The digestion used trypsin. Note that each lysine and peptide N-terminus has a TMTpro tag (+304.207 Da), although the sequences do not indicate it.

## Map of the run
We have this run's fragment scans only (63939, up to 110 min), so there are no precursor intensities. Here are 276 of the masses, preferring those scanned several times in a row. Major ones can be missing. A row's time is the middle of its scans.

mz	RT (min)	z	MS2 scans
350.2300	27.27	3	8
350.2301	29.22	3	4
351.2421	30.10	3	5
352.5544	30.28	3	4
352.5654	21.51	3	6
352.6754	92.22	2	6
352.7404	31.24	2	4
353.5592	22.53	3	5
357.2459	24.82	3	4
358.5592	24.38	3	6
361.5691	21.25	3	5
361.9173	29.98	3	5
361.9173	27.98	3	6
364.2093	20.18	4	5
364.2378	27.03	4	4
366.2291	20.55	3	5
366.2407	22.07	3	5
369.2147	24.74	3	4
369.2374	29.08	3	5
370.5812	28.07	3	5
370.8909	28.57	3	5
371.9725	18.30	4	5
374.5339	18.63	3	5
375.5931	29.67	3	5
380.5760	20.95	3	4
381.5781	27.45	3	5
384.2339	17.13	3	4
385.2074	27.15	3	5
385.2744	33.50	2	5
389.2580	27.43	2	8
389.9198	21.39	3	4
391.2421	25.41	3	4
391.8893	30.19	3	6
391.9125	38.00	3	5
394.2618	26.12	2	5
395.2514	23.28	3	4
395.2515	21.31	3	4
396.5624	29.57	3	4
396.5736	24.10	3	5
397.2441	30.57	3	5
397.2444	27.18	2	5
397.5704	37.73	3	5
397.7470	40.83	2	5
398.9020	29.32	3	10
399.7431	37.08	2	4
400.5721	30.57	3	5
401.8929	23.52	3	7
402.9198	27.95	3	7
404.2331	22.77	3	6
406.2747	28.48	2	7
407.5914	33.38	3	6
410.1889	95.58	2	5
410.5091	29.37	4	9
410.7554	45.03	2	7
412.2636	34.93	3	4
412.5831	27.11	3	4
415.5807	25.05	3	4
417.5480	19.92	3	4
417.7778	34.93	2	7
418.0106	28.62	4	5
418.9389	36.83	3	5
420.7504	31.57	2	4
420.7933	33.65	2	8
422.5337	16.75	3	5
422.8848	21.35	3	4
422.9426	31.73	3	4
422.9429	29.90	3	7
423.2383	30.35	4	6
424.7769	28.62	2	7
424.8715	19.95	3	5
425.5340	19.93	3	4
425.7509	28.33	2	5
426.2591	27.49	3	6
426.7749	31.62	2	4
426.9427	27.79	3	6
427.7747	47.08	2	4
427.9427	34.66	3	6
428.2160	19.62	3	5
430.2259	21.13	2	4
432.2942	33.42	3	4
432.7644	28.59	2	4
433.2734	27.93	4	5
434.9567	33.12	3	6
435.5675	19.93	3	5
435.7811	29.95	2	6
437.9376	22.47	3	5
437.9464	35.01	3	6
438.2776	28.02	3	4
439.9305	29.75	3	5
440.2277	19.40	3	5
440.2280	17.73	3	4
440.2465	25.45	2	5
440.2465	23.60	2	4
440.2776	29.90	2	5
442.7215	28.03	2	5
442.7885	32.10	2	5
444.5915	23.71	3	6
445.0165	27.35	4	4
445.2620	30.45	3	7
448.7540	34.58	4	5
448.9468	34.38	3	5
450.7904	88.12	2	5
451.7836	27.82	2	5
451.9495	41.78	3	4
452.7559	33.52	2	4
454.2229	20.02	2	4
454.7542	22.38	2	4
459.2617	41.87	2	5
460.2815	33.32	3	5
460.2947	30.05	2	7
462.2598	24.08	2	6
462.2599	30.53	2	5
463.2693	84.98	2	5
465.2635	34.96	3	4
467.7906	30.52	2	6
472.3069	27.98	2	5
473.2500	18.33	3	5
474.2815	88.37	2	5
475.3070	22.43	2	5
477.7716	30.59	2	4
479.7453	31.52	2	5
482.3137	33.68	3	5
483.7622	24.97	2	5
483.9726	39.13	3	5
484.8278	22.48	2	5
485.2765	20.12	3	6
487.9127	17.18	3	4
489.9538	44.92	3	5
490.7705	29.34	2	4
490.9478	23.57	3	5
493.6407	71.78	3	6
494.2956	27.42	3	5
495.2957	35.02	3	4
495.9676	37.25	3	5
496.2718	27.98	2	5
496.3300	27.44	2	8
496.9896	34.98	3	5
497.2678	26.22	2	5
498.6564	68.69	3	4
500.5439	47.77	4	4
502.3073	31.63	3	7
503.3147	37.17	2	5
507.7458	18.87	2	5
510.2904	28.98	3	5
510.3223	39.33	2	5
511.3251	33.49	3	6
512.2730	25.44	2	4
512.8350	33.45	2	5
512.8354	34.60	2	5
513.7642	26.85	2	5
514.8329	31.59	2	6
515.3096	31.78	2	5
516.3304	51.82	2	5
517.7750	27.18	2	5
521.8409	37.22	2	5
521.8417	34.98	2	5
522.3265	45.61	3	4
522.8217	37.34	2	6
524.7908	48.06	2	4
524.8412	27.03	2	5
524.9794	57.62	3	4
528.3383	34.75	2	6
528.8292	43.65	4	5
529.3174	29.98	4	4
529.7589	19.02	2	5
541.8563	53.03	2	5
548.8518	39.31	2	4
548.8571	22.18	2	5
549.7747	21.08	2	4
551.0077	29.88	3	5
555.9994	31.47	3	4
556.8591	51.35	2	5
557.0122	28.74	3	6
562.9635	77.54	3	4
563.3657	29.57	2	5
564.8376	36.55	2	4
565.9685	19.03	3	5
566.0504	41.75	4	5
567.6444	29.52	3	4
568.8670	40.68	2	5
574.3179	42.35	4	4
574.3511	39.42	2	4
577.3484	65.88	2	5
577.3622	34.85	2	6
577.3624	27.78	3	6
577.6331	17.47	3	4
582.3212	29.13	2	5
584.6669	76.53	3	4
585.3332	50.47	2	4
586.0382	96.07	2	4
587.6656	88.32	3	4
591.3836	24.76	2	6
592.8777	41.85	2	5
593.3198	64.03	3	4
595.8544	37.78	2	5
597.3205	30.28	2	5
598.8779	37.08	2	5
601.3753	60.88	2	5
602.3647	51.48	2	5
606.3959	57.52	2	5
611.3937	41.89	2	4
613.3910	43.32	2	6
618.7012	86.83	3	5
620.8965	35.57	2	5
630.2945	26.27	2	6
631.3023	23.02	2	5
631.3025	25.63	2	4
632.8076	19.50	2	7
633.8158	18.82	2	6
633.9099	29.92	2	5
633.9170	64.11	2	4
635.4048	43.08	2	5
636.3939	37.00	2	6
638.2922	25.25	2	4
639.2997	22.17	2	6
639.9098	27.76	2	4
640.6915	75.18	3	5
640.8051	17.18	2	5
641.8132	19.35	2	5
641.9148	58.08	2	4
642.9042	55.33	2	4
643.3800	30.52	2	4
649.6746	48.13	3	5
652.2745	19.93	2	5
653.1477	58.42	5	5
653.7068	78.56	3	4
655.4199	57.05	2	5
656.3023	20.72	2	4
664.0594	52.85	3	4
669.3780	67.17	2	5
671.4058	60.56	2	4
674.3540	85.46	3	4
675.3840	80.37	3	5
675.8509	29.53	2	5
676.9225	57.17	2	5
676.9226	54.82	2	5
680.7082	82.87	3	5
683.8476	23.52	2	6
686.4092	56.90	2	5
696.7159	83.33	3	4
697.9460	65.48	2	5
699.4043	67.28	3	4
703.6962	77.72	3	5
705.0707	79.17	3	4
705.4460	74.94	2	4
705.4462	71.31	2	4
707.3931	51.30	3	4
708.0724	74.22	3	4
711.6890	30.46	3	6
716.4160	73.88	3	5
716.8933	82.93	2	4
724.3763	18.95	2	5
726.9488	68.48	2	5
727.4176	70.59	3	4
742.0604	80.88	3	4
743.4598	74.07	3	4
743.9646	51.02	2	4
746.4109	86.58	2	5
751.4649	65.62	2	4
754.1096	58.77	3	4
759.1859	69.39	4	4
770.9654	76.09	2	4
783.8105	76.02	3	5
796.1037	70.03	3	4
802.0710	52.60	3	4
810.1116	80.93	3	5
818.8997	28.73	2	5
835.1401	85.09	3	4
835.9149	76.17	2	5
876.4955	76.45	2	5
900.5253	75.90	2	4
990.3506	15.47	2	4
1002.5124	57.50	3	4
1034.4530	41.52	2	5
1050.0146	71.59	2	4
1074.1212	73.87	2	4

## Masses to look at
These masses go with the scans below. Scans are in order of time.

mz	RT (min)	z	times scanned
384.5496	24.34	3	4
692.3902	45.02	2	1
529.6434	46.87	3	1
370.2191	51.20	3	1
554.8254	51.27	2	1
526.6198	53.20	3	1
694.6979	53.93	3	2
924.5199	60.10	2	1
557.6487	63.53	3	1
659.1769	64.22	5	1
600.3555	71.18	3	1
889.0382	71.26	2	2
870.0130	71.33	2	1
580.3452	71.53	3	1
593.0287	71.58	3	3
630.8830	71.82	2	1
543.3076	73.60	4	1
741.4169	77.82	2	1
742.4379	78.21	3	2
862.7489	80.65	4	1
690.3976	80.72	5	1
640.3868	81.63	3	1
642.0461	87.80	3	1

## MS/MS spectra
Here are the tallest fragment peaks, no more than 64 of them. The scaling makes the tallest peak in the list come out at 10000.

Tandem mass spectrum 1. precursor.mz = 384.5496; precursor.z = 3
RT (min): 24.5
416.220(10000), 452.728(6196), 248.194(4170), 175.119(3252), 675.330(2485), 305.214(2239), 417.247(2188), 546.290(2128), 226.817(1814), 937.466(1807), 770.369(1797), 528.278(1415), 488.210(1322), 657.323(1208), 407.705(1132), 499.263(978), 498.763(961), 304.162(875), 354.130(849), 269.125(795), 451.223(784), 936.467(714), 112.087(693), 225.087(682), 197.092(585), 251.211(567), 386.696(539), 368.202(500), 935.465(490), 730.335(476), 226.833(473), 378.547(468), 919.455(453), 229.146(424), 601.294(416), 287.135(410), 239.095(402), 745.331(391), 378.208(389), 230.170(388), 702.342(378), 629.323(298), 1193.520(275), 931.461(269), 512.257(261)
Identified fragments: no ion series assigned
Top candidate: no confident match

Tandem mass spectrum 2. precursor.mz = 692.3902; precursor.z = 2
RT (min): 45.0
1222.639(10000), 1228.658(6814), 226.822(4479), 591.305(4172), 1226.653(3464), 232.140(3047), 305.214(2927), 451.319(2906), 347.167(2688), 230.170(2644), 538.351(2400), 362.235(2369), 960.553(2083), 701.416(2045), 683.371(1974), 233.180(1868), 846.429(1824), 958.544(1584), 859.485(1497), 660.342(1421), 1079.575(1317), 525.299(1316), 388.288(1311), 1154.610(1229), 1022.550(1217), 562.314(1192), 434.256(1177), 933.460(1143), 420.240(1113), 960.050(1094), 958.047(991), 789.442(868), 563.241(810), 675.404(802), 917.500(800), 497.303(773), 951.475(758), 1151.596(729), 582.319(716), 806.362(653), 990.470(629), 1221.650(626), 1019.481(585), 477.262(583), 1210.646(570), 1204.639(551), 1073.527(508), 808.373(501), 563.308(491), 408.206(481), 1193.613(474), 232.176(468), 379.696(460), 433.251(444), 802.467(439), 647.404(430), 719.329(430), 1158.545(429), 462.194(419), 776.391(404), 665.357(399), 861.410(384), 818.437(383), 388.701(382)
Identified fragments: 451.319 (y1); 538.351 (y2); 701.416 (y3); 802.467 (y4); 859.485 (y5); 1022.550 (y6); 362.235 (b1); 525.299 (b2); 582.319 (b3); 683.371 (b4); 846.429 (b5); 933.460 (b6); 665.357 (b4-H2O); 497.303 (a2); 818.437 (a5); 305.214 (cleaved tag)
Top candidate: GYGTYSK (very high, 99%)

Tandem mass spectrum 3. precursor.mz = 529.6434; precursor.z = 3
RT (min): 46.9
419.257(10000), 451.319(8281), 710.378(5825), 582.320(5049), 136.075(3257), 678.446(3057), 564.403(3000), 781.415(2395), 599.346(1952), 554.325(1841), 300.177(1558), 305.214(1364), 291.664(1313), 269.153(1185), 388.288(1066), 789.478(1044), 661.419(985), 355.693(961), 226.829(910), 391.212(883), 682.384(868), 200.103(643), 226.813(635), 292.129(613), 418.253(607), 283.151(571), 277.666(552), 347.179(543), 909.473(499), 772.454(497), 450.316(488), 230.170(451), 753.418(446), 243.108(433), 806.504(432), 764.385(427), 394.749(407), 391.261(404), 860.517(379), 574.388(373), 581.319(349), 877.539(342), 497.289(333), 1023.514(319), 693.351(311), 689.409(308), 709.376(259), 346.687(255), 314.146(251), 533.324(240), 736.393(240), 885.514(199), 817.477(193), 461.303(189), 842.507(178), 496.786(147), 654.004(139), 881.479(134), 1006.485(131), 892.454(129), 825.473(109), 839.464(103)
Identified fragments: 451.319 (y1); 564.403 (y2); 678.446 (y3); 806.504 (y4); 877.539 (y5); 419.257 (b1); 582.320 (b2); 710.378 (b3); 781.415 (b4); 909.473 (b5); 1023.514 (b6); 661.419 (y3-NH3); 789.478 (y4-NH3); 860.517 (y5-NH3); 693.351 (b3-NH3); 764.385 (b4-NH3); 892.454 (b5-NH3); 1006.485 (b6-NH3); 391.261 (a1); 554.325 (a2); 682.384 (a3); 753.418 (a4); 881.479 (a5); 200.103 (internal-QA); 243.108 (internal-QN); 292.129 (internal-YQ); 314.146 (internal-AQN); 136.075 (immonium Y); 305.214 (cleaved tag)
Top candidate: NYQAQNLK (very high, 99%)

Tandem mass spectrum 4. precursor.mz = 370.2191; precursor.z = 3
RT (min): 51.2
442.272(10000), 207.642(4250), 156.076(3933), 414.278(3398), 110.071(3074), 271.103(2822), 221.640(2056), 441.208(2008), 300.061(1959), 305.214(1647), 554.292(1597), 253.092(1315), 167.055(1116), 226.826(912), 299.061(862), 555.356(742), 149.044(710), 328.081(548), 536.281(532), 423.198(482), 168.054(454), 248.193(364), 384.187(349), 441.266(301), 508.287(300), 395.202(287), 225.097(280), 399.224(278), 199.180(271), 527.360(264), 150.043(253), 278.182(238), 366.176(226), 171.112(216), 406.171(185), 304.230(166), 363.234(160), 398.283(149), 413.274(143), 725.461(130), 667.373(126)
Identified fragments: 156.076 (y1); 271.103 (y2); 384.187 (y3); 441.208 (y4); 554.292 (y5); 667.373 (y6); 442.272 (b1); 221.640 (b1++); 555.356 (b2); 278.182 (b2++); 725.461 (b4); 363.234 (b4++); 253.092 (y2-H2O); 366.176 (y3-H2O); 423.198 (y4-H2O); 536.281 (y5-H2O); 414.278 (a1); 527.360 (a2); 171.112 (internal-LG); 399.224 (internal-LGLD); 110.071 (immonium H); 305.214 (cleaved tag)
Top candidate: HILGLDH (very high, 99%)

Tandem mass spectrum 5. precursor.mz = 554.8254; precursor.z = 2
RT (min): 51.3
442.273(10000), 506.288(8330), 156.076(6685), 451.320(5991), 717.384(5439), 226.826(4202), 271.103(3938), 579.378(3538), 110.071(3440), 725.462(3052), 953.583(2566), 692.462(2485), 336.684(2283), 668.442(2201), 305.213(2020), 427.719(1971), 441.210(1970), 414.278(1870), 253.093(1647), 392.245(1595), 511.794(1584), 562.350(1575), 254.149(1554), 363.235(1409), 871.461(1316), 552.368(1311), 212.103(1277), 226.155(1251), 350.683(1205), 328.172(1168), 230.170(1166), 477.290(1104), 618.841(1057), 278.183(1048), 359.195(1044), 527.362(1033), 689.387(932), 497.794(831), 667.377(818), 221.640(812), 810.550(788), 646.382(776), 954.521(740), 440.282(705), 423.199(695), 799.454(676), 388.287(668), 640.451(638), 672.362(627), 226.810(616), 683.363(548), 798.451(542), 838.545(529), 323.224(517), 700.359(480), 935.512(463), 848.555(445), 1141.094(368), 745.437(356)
The same neutral mass as scan 4, at another charge and at about the same time. Recurring here: scan 4's b1, b4, b4++, y1, y2, y4 and y6.
Identified fragments: 156.076 (y1); 271.103 (y2); 441.210 (y4); 667.377 (y6); 442.273 (b1); 668.442 (b3); 725.462 (b4); 363.235 (b4++); 838.545 (b5); 477.290 (b6++); 253.093 (y2-H2O); 423.199 (y4-H2O); 212.103 (y4-H2O++); 414.278 (a1); 527.362 (a2); 640.451 (a3); 810.550 (a5); 110.071 (immonium H); 305.213 (cleaved tag)
Top candidate: HILGLDH (high, 95%)

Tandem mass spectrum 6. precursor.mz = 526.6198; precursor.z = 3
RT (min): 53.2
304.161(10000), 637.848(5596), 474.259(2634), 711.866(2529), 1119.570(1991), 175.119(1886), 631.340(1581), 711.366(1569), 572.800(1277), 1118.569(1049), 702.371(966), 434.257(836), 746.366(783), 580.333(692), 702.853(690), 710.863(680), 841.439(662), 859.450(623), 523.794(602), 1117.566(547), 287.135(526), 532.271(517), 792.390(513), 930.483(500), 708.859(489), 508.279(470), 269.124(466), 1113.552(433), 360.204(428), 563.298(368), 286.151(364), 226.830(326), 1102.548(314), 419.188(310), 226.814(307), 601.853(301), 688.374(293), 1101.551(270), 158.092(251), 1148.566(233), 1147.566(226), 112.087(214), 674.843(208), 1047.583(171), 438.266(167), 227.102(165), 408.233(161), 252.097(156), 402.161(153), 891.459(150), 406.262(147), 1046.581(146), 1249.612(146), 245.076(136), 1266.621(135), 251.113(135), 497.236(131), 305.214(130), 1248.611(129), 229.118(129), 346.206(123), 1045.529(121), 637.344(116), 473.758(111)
Identified fragments: 175.119 (y1); 304.161 (y2); 419.188 (y3); 532.271 (y4); 631.340 (y5); 746.366 (y6); 859.450 (y7); 508.279 (y8++); 572.800 (y9++); 434.257 (b1); 563.298 (b2); 360.204 (b3++); 474.259 (b5++); 1046.581 (b6); 523.794 (b6++); 580.333 (b7++); 637.848 (b8++); 702.371 (b9++); 158.092 (y1-NH3); 286.151 (y2-H2O); 287.135 (y2-NH3); 402.161 (y3-NH3); 841.439 (y7-H2O); 408.233 (b4-NH3++); 930.483 (b5-NH3); 406.262 (a1); 229.118 (internal-LD); 245.076 (internal-DE); 112.087 (immonium R-NH3); 305.214 (cleaved tag); 1047.583 (b6 M+1)
Top candidate: EERLDVLDER (very high, 99%)

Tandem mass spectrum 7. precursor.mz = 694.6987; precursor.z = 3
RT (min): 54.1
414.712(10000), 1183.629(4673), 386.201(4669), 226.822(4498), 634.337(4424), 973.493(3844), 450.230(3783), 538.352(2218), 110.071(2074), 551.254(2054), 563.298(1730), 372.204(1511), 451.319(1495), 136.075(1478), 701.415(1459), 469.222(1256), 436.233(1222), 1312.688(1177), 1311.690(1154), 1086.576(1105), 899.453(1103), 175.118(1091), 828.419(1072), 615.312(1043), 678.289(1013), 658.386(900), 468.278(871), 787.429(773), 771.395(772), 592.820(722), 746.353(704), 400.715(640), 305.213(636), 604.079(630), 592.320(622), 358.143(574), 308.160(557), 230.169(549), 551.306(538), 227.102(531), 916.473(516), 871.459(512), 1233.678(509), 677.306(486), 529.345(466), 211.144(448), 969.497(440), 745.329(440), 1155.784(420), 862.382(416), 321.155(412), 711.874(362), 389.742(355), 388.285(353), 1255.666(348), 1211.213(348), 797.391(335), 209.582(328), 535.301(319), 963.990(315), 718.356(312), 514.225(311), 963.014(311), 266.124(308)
Identified fragments: 175.118 (y1); 529.345 (y5); 658.386 (y6); 787.429 (y7); 916.473 (y8); 973.493 (y9); 1086.576 (y10); 1183.629 (y11); 592.320 (y11++); 1311.690 (y13); 563.298 (b2); 634.337 (b3); 771.395 (b4); 386.201 (b4++); 828.419 (b5); 414.712 (b5++); 899.453 (b6); 450.230 (b6++); 535.301 (a2); 871.459 (a6); 211.144 (internal-PL); 266.124 (internal-AHG); 110.071 (immonium H); 305.213 (cleaved tag); 592.820 (y11++ M+1); 1312.688 (y13 M+1)
Top candidate: EEAHGAPLGEEEVALAR (very high, 99%)

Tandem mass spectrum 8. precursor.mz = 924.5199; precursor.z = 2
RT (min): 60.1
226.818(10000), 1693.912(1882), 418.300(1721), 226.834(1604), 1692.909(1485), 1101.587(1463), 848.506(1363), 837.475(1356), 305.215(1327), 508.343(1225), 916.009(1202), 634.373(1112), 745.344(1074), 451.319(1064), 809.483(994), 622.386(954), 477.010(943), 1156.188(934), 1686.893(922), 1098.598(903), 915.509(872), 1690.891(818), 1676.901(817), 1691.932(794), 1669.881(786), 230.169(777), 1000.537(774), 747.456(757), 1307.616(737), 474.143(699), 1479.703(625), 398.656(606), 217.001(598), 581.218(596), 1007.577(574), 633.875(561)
Identified fragments: 451.319 (y1); 508.343 (y2); 622.386 (y3); 837.475 (y5); 1000.537 (y6); 1101.587 (y7); 418.300 (b1); 634.373 (b3); 747.456 (b4); 848.506 (b5); 1098.598 (b7); 915.509 (precursor-H2O++); 916.009 (precursor-NH3++); 305.215 (cleaved tag)
Top candidate: LSEITYSQNGK (very high, 99%)

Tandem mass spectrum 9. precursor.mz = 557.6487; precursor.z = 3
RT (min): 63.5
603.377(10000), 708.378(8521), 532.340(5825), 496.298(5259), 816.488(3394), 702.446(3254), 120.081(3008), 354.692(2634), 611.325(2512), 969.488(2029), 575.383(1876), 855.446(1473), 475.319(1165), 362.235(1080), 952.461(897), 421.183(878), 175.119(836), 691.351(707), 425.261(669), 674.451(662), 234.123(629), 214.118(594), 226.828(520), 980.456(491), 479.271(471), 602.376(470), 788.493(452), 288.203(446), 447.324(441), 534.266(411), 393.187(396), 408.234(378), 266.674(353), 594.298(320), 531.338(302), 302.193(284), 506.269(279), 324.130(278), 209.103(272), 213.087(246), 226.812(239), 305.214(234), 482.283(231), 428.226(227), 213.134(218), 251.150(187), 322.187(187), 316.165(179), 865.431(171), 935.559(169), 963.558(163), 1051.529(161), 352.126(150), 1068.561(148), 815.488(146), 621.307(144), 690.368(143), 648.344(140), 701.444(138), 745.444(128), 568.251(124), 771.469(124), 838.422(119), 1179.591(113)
Identified fragments: 175.119 (y1); 288.203 (y2); 425.261 (y3); 213.134 (y3++); 496.298 (y4); 611.325 (y5); 708.378 (y6); 354.692 (y6++); 855.446 (y7); 428.226 (y7++); 969.488 (y8); 1068.561 (y9); 362.235 (b1); 475.319 (b2); 532.340 (b3); 603.377 (b4); 702.446 (b5); 816.488 (b6); 963.558 (b7); 408.234 (y3-NH3); 479.271 (y4-NH3); 594.298 (y5-NH3); 690.368 (y6-H2O); 691.351 (y6-NH3); 838.422 (y7-NH3); 952.461 (y8-NH3); 1051.529 (y9-NH3); 1179.591 (y11-NH3); 447.324 (a2); 575.383 (a4); 674.451 (a5); 788.493 (a6); 935.559 (a7); 209.103 (internal-AH); 213.087 (internal-PD); 214.118 (internal-VN); 251.150 (internal-HI); 322.187 (internal-AHI); 324.130 (internal-DAH); 421.183 (internal-PDAH); 534.266 (internal-PDAHI); 120.081 (immonium F); 305.214 (cleaved tag)
Top candidate: GIGAVNFPDAHIR (very high, 99%)

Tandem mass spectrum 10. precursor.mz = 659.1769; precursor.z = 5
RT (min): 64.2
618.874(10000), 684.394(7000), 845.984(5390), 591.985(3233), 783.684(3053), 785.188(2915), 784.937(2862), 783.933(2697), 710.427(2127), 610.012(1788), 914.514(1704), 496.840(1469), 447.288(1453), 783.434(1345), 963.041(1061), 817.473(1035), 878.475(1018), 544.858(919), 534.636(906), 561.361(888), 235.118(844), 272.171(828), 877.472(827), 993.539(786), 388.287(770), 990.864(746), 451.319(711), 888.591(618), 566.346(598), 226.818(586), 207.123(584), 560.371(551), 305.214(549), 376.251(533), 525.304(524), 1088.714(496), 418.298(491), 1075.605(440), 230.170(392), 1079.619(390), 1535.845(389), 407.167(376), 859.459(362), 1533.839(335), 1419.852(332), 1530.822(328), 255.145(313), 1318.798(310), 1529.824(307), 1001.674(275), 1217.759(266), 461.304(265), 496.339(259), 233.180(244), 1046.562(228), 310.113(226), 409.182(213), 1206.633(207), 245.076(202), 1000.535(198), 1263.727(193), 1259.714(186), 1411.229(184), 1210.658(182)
Identified fragments: 272.171 (y2); 888.591 (y5); 1001.674 (y6); 1088.714 (y7); 544.858 (y7++); 1217.759 (y8); 1318.798 (y9); 1419.852 (y10); 710.427 (y10++); 817.473 (y12++); 845.984 (y13++); 914.514 (y14++); 610.012 (y14+++); 963.041 (y15++); 376.251 (b1); 447.288 (b2); 560.371 (b3); 496.840 (b4++); 561.361 (b5++); 618.874 (b6++); 684.394 (b7++); 534.636 (b9+++); 591.985 (b11+++); 255.145 (y2-NH3); 878.475 (b11-H2O++); 207.123 (internal-PH-CO); 235.118 (internal-PH); 245.076 (internal-ED); 310.113 (internal-HGD); 407.167 (internal-PHGD); 409.182 (internal-HGDV); 305.214 (cleaved tag)
Top candidate: AAIKEDMPHGDVTTESLALKPR (very high, 99%)

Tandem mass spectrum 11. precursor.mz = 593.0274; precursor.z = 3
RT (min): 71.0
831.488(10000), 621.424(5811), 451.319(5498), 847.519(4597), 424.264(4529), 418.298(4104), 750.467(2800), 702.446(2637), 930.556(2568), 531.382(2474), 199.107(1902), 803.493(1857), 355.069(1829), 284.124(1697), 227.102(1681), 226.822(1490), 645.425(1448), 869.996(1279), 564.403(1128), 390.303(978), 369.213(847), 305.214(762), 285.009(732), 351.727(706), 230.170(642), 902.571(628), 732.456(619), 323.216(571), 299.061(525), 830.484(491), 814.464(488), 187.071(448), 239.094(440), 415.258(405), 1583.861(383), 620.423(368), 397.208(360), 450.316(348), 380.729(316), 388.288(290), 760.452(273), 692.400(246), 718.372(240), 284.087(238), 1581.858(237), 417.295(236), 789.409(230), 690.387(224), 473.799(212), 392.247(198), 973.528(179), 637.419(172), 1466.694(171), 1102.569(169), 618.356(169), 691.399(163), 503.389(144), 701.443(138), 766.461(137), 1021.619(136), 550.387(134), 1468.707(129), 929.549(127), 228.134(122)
Identified fragments: 451.319 (y1); 564.403 (y2); 621.424 (y3); 750.467 (y4); 847.519 (y5); 424.264 (y5++); 473.799 (y6++); 418.298 (b1); 531.382 (b2); 645.425 (b3); 702.446 (b4); 831.488 (b5); 930.556 (b6); 732.456 (y4-H2O); 415.258 (y5-H2O++); 814.464 (b5-NH3); 390.303 (a1); 503.389 (a2); 803.493 (a5); 187.071 (internal-GE); 199.107 (internal-PE-CO); 227.102 (internal-PE); 228.134 (internal-IN); 284.124 (internal-PEG); 397.208 (internal-PEGL); 305.214 (cleaved tag)
Top candidate: IINGEVPEGLK (very high, 99%)

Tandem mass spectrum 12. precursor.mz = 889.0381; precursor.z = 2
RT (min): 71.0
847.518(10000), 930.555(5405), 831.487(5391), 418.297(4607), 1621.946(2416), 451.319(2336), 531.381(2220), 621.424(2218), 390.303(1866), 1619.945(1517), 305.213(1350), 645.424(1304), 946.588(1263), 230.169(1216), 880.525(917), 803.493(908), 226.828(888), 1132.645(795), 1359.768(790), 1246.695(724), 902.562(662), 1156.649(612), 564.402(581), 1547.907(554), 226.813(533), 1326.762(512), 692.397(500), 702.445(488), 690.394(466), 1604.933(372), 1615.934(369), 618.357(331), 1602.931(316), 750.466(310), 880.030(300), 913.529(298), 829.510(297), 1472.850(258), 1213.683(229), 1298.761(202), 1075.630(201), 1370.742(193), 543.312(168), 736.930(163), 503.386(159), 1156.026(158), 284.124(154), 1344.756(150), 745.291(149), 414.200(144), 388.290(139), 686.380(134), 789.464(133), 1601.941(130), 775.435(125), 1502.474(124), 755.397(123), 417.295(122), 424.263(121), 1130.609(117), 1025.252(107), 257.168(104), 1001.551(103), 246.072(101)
The same neutral mass as scan 11, at another charge and at about the same time. Shared peaks include scan 11's b5, b6, y1, y2, y3, y4, y5 and y5++.
Identified fragments: 451.319 (y1); 564.402 (y2); 621.424 (y3); 750.466 (y4); 847.518 (y5); 424.263 (y5++); 946.588 (y6); 1075.630 (y7); 1132.645 (y8); 1246.695 (y9); 1359.768 (y10); 418.297 (b1); 531.381 (b2); 645.424 (b3); 702.445 (b4); 831.487 (b5); 930.555 (b6); 1156.649 (b8); 1326.762 (b10); 829.510 (y5-H2O); 913.529 (b6-NH3); 390.303 (a1); 503.386 (a2); 803.493 (a5); 902.562 (a6); 1298.761 (a10); 880.030 (precursor-H2O++); 880.525 (precursor-NH3++); 284.124 (internal-PEG); 414.200 (internal-INGE); 305.213 (cleaved tag)
Top candidate: IINGEVPEGLK (very high, 99%)

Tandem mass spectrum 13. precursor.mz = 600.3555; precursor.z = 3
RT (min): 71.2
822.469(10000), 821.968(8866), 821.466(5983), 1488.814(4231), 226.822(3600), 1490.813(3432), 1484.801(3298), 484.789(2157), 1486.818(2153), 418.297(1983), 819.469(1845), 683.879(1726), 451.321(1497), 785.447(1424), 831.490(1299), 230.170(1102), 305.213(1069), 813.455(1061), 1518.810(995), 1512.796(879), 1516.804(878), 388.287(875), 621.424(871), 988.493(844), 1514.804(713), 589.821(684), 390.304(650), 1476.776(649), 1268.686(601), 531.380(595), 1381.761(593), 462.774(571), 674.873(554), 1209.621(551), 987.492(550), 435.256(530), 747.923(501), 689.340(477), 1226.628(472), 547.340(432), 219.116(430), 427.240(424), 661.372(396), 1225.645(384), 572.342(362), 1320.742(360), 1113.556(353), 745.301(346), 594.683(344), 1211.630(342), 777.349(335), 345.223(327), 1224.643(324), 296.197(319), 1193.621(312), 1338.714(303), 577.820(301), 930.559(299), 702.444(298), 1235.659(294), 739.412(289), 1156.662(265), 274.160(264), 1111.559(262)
Relative to scan 12, the neutral mass is about 21.98 Da heavier. The peaks in common include that scan's b1, b2, b4, b5, b6, y1 and y3. Shifted by that mass, divided by the ion's charge: scan 12's y5++ to 435.256, y9 to 1268.686, y10 to 1381.761.
Identified fragments: 451.321 (y1); 621.424 (y3); 435.256 (y5++); 484.789 (y6++); 577.820 (y8++); 1268.686 (y9); 1381.761 (y10); 418.297 (b1); 531.380 (b2); 702.444 (b4); 831.490 (b5); 930.559 (b6); 1235.659 (b9); 390.304 (a1); 594.683 (precursor-NH3+++); 305.213 (cleaved tag)
Top candidate: IINGEVPEGLK, carrying a sodium ion in place of a proton (+21.982 Da) at an undetermined site (high, 90%)

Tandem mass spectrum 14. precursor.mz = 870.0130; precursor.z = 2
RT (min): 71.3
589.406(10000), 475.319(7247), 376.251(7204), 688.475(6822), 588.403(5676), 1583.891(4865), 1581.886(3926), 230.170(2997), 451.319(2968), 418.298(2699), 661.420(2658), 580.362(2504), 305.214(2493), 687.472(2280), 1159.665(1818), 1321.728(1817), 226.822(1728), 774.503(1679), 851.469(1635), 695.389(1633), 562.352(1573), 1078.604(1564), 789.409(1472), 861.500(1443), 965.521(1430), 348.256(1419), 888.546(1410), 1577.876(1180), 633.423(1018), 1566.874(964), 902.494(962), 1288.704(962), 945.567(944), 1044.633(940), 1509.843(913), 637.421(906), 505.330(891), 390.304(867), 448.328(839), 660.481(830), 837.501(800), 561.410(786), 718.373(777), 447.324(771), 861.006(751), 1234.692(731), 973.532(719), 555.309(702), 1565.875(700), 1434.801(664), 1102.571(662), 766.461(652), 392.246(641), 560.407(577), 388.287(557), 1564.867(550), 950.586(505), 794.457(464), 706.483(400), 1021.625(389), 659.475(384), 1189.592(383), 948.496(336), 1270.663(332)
Identified fragments: 451.319 (y1); 580.362 (y2); 695.389 (y3); 794.457 (y4); 965.521 (y6); 1078.604 (y7); 1234.692 (y9); 1321.728 (y10); 418.298 (b1); 505.330 (b2); 562.352 (b3); 661.420 (b4); 774.503 (b5); 888.546 (b6); 945.567 (b7); 1044.633 (b8); 1159.665 (b9); 1288.704 (b10); 948.496 (y6-NH3); 390.304 (a1); 633.423 (a4); 861.006 (precursor-H2O++); 861.500 (precursor-NH3++); 305.214 (cleaved tag)
Top candidate: LSGVLNGVDEK (very high, 99%)
Likely also present: SYYALAESVK, charge 2, m/z 870.00; its peaks: 555.309 (b2); 637.421 (y3); 718.373 (b3); 766.461 (y4); 789.409 (b4); 837.501 (y5); 902.494 (b5); 950.586 (y6); 973.532 (b6); 1021.625 (y7); 1102.571 (b7)

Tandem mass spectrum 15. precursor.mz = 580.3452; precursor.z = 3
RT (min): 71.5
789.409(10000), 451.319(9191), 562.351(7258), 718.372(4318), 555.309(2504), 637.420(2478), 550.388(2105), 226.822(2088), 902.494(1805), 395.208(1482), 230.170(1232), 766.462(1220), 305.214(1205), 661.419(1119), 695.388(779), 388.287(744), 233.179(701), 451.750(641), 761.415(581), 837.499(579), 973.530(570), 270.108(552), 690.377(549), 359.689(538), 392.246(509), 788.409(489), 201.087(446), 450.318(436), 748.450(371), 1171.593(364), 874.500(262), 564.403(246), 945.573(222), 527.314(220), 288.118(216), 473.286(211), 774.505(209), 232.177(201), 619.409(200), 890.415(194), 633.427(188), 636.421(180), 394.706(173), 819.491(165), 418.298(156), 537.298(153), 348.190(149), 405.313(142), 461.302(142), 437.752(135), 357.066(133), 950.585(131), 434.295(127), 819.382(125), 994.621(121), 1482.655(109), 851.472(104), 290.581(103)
Same neutral mass as scan 14, at another charge and at about the same time. Recurring here: scan 14's b1, b3, b4, b5, b7, y1 and y3.
Identified fragments: 451.319 (y1); 695.388 (y3); 851.472 (y5); 418.298 (b1); 562.351 (b3); 661.419 (b4); 774.505 (b5); 945.573 (b7); 434.295 (y1-NH3); 633.427 (a4); 305.214 (cleaved tag)
Top candidate: LSGVLNGVDEK (very high, 99%)
Likely also present: SYYALAESVK, charge 3, m/z 580.33; its peaks: 550.388 (y2); 555.309 (b2); 637.420 (y3); 718.372 (b3); 766.462 (y4); 789.409 (b4); 837.499 (y5); 902.494 (b5); 950.585 (y6); 973.530 (b6)

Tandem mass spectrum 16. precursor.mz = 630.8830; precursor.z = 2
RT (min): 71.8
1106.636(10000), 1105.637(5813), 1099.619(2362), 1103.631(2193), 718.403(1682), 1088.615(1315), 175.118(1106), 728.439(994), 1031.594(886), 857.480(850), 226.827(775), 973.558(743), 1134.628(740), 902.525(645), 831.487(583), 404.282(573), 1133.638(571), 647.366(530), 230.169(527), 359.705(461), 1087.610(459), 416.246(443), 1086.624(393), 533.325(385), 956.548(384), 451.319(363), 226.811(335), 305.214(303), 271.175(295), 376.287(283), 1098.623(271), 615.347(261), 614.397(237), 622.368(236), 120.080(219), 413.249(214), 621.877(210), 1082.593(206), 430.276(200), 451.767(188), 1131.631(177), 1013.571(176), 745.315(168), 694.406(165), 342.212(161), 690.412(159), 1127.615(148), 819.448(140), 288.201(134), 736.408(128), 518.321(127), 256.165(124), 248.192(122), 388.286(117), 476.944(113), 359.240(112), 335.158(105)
Identified fragments: 175.118 (y1); 288.201 (y2); 359.240 (y3); 430.276 (y4); 614.397 (y6); 728.439 (y7); 857.480 (y8); 404.282 (b1); 533.325 (b2); 647.366 (b3); 718.403 (b4); 831.487 (b5); 902.525 (b6); 973.558 (b7); 271.175 (y2-NH3); 342.212 (y3-NH3); 413.249 (y4-NH3); 376.287 (a1); 690.412 (a4); 621.877 (precursor-H2O++); 622.368 (precursor-NH3++); 256.165 (internal-ALA); 305.214 (cleaved tag)
Top candidate: VENALAALR (very high, 99%)

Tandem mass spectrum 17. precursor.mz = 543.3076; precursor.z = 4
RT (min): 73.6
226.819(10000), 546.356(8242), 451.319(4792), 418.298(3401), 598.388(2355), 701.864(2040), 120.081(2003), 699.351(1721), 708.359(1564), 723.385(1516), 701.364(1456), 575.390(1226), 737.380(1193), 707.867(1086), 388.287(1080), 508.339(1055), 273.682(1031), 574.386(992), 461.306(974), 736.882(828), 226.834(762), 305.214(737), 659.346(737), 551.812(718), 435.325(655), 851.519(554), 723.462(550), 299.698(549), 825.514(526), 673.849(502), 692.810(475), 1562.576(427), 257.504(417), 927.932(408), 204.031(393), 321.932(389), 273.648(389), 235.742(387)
Identified fragments: no ion series assigned
Top candidate: unidentified

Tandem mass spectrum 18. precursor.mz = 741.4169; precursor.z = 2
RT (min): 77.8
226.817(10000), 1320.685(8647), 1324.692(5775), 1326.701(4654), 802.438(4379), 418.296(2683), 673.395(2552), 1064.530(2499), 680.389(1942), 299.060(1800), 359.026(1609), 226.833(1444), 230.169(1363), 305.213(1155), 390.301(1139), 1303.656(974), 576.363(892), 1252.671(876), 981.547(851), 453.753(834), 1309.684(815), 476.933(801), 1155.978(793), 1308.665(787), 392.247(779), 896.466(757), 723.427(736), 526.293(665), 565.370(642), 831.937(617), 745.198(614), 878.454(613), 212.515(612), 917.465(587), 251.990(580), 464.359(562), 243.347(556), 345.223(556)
Identified fragments: 345.223 (y3); 673.395 (y6); 802.438 (y7); 917.465 (y8); 1064.530 (y9); 418.296 (b1); 680.389 (b3); 896.466 (b5); 878.454 (b5-H2O); 390.301 (a1); 305.213 (cleaved tag)
Top candidate: IFDESLQLGR (very high, 99%)

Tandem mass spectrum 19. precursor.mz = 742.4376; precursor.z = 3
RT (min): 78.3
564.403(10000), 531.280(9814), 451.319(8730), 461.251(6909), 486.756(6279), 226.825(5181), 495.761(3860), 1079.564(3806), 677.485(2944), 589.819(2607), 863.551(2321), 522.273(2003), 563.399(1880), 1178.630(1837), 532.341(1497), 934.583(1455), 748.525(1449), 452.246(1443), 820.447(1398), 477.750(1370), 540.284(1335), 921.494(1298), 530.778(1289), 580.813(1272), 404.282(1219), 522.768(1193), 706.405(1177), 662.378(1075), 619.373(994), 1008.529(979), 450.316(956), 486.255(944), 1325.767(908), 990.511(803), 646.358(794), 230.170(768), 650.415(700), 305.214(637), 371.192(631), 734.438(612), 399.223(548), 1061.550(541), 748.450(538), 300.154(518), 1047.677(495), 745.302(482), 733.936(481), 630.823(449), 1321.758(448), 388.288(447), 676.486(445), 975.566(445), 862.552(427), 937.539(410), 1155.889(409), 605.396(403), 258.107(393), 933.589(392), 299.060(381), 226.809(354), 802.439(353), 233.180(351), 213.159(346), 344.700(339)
Identified fragments: 451.319 (y1); 564.403 (y2); 677.485 (y3); 748.525 (y4); 863.551 (y5); 934.583 (y6); 1047.677 (y7); 404.282 (b1); 532.341 (b2); 619.373 (b3); 706.405 (b4); 820.447 (b5); 921.494 (b6); 1008.529 (b7); 1079.564 (b8); 1178.630 (b9); 802.439 (b5-H2O); 990.511 (b7-H2O); 1061.550 (b8-H2O); 213.159 (internal-VL); 258.107 (internal-ADA); 300.154 (internal-LAD); 371.192 (internal-LADA); 399.223 (internal-VLAD); 305.214 (cleaved tag)
Top candidate: VQSSNTSAVLADAIIK (very high, 99%)

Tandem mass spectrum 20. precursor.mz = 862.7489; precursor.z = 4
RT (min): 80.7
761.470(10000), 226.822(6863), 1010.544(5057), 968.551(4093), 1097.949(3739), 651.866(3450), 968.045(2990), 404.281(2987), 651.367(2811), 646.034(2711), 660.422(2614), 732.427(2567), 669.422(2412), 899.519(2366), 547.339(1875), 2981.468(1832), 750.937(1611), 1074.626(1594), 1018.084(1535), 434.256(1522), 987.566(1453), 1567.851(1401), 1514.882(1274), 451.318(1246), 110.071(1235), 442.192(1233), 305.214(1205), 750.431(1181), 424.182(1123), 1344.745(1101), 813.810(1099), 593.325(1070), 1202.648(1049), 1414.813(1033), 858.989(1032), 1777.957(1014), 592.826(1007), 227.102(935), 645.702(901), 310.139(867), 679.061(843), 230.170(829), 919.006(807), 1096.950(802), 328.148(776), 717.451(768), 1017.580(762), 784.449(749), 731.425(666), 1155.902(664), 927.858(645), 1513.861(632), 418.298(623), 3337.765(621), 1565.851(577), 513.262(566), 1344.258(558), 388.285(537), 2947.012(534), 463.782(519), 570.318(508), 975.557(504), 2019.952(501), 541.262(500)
Identified fragments: 451.318 (y1); 669.422 (y3); 784.449 (y4); 1010.544 (y6); 750.431 (y8++); 899.519 (y11++); 968.045 (y12++); 645.702 (y12+++); 1017.580 (y13++); 1344.258 (y19++); 434.256 (b1); 547.339 (b2); 660.422 (b3); 761.470 (b4); 987.566 (b6); 1202.648 (b8); 1414.813 (b10); 1513.861 (b11); 310.139 (internal-TPE-H2O); 328.148 (internal-TPE); 442.192 (internal-PETN); 541.262 (internal-PETNV); 717.451 (internal-NLGK); 110.071 (immonium H); 305.214 (cleaved tag); 750.937 (y8++ M+1); 968.551 (y12++ M+1); 1018.084 (y13++ M+1)
Top candidate: EILTPETNVLVHANLGKPEDFAK (very high, 99%)

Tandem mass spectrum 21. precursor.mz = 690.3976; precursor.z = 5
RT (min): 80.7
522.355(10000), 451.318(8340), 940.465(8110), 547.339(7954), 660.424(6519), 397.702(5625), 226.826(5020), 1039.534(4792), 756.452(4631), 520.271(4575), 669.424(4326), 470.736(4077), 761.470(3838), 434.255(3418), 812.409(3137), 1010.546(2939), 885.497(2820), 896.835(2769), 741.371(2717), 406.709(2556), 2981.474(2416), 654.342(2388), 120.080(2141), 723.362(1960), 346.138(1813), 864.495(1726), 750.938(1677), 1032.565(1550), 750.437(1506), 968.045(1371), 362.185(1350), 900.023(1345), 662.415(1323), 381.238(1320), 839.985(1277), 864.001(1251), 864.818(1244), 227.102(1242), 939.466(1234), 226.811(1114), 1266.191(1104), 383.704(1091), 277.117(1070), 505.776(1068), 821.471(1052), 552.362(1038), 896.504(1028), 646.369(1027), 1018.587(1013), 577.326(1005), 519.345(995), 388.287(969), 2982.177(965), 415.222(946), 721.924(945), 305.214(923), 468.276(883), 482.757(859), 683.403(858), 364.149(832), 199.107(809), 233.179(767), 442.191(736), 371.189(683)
The same neutral mass as scan 20, at another charge and at about the same time. Shared peaks include scan 20's b2, b3, b4, y1, y3, y6, y8++ and y12++.
Identified fragments: 451.318 (y1); 522.355 (y2); 669.424 (y3); 1010.546 (y6); 505.776 (y6++); 721.924 (y7++); 750.437 (y8++); 864.001 (y10++); 968.045 (y12++); 896.504 (y19+++); 434.255 (b1); 547.339 (b2); 660.424 (b3); 761.470 (b4); 519.345 (a2); 442.191 (internal-PETN); 120.080 (immonium F); 305.214 (cleaved tag); 750.938 (y8++ M+1); 864.495 (y10++ M+1); 896.835 (y19+++ M+1)
Top candidate: EILTPETNVLVHANLGKPEDFAK (very high, 99%)
Likely also present: YADSAQVFESFAK, charge 3, m/z 691.04; its peaks: 654.342 (b3); 741.371 (b4); 756.452 (y4); 812.409 (b5); 885.497 (y5); 940.465 (b6); 1032.565 (y6); 1039.534 (b7)

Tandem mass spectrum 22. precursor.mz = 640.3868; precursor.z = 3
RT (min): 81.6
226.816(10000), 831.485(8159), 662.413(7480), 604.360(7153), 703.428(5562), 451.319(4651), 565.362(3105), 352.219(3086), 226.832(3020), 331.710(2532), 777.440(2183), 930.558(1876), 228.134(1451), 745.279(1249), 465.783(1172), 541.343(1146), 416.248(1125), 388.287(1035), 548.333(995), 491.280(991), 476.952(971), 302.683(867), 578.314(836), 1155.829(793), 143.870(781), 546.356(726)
Identified fragments: 451.319 (y1); 565.362 (y2); 662.413 (y3); 331.710 (y3++); 777.440 (y4); 491.280 (b2); 604.360 (b3); 703.428 (b4); 831.485 (b5); 930.558 (b6); 548.333 (y2-NH3); 228.134 (internal-VQ)
Top candidate: EGIVQVVLDPNK (very high, 99%)

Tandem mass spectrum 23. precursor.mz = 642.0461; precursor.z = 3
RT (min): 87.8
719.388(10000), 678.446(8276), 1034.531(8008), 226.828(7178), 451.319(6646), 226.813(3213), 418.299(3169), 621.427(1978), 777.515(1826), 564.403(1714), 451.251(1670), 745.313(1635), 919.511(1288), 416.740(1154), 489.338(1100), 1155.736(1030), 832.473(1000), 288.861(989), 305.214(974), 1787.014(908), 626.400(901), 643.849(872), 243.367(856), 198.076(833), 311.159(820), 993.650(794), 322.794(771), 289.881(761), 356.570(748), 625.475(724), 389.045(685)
Identified fragments: 451.319 (y1); 564.403 (y2); 621.427 (y3); 678.446 (y4); 777.515 (y5); 418.299 (b1); 489.338 (b2); 719.388 (b4); 832.473 (b5); 919.511 (b6); 1034.531 (b7); 305.214 (cleaved tag)
Top candidate: IADDLSDIVGGIK (very high, 99%)

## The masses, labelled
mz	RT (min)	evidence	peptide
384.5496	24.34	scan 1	unassigned
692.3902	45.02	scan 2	GYGTYSK
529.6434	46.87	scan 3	NYQAQNLK
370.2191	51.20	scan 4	HILGLDH
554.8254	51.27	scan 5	HILGLDH
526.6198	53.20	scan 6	EERLDVLDER
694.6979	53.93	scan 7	EEAHGAPLGEEEVALAR
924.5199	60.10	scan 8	LSEITYSQNGK
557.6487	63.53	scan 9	GIGAVNFPDAHIR
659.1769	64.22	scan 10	AAIKEDMPHGDVTTESLALKPR
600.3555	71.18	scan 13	IINGEVPEGLK + a sodium ion in place of a proton (+21.982 Da) (site open)
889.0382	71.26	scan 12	IINGEVPEGLK
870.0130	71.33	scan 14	LSGVLNGVDEK
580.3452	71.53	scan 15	LSGVLNGVDEK
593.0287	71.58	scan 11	IINGEVPEGLK
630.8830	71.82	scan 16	VENALAALR
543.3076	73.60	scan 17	unassigned
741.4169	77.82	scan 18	IFDESLQLGR
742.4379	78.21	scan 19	VQSSNTSAVLADAIIK
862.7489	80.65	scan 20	EILTPETNVLVHANLGKPEDFAK
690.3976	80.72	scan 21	EILTPETNVLVHANLGKPEDFAK
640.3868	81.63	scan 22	EGIVQVVLDPNK
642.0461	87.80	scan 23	IADDLSDIVGGIK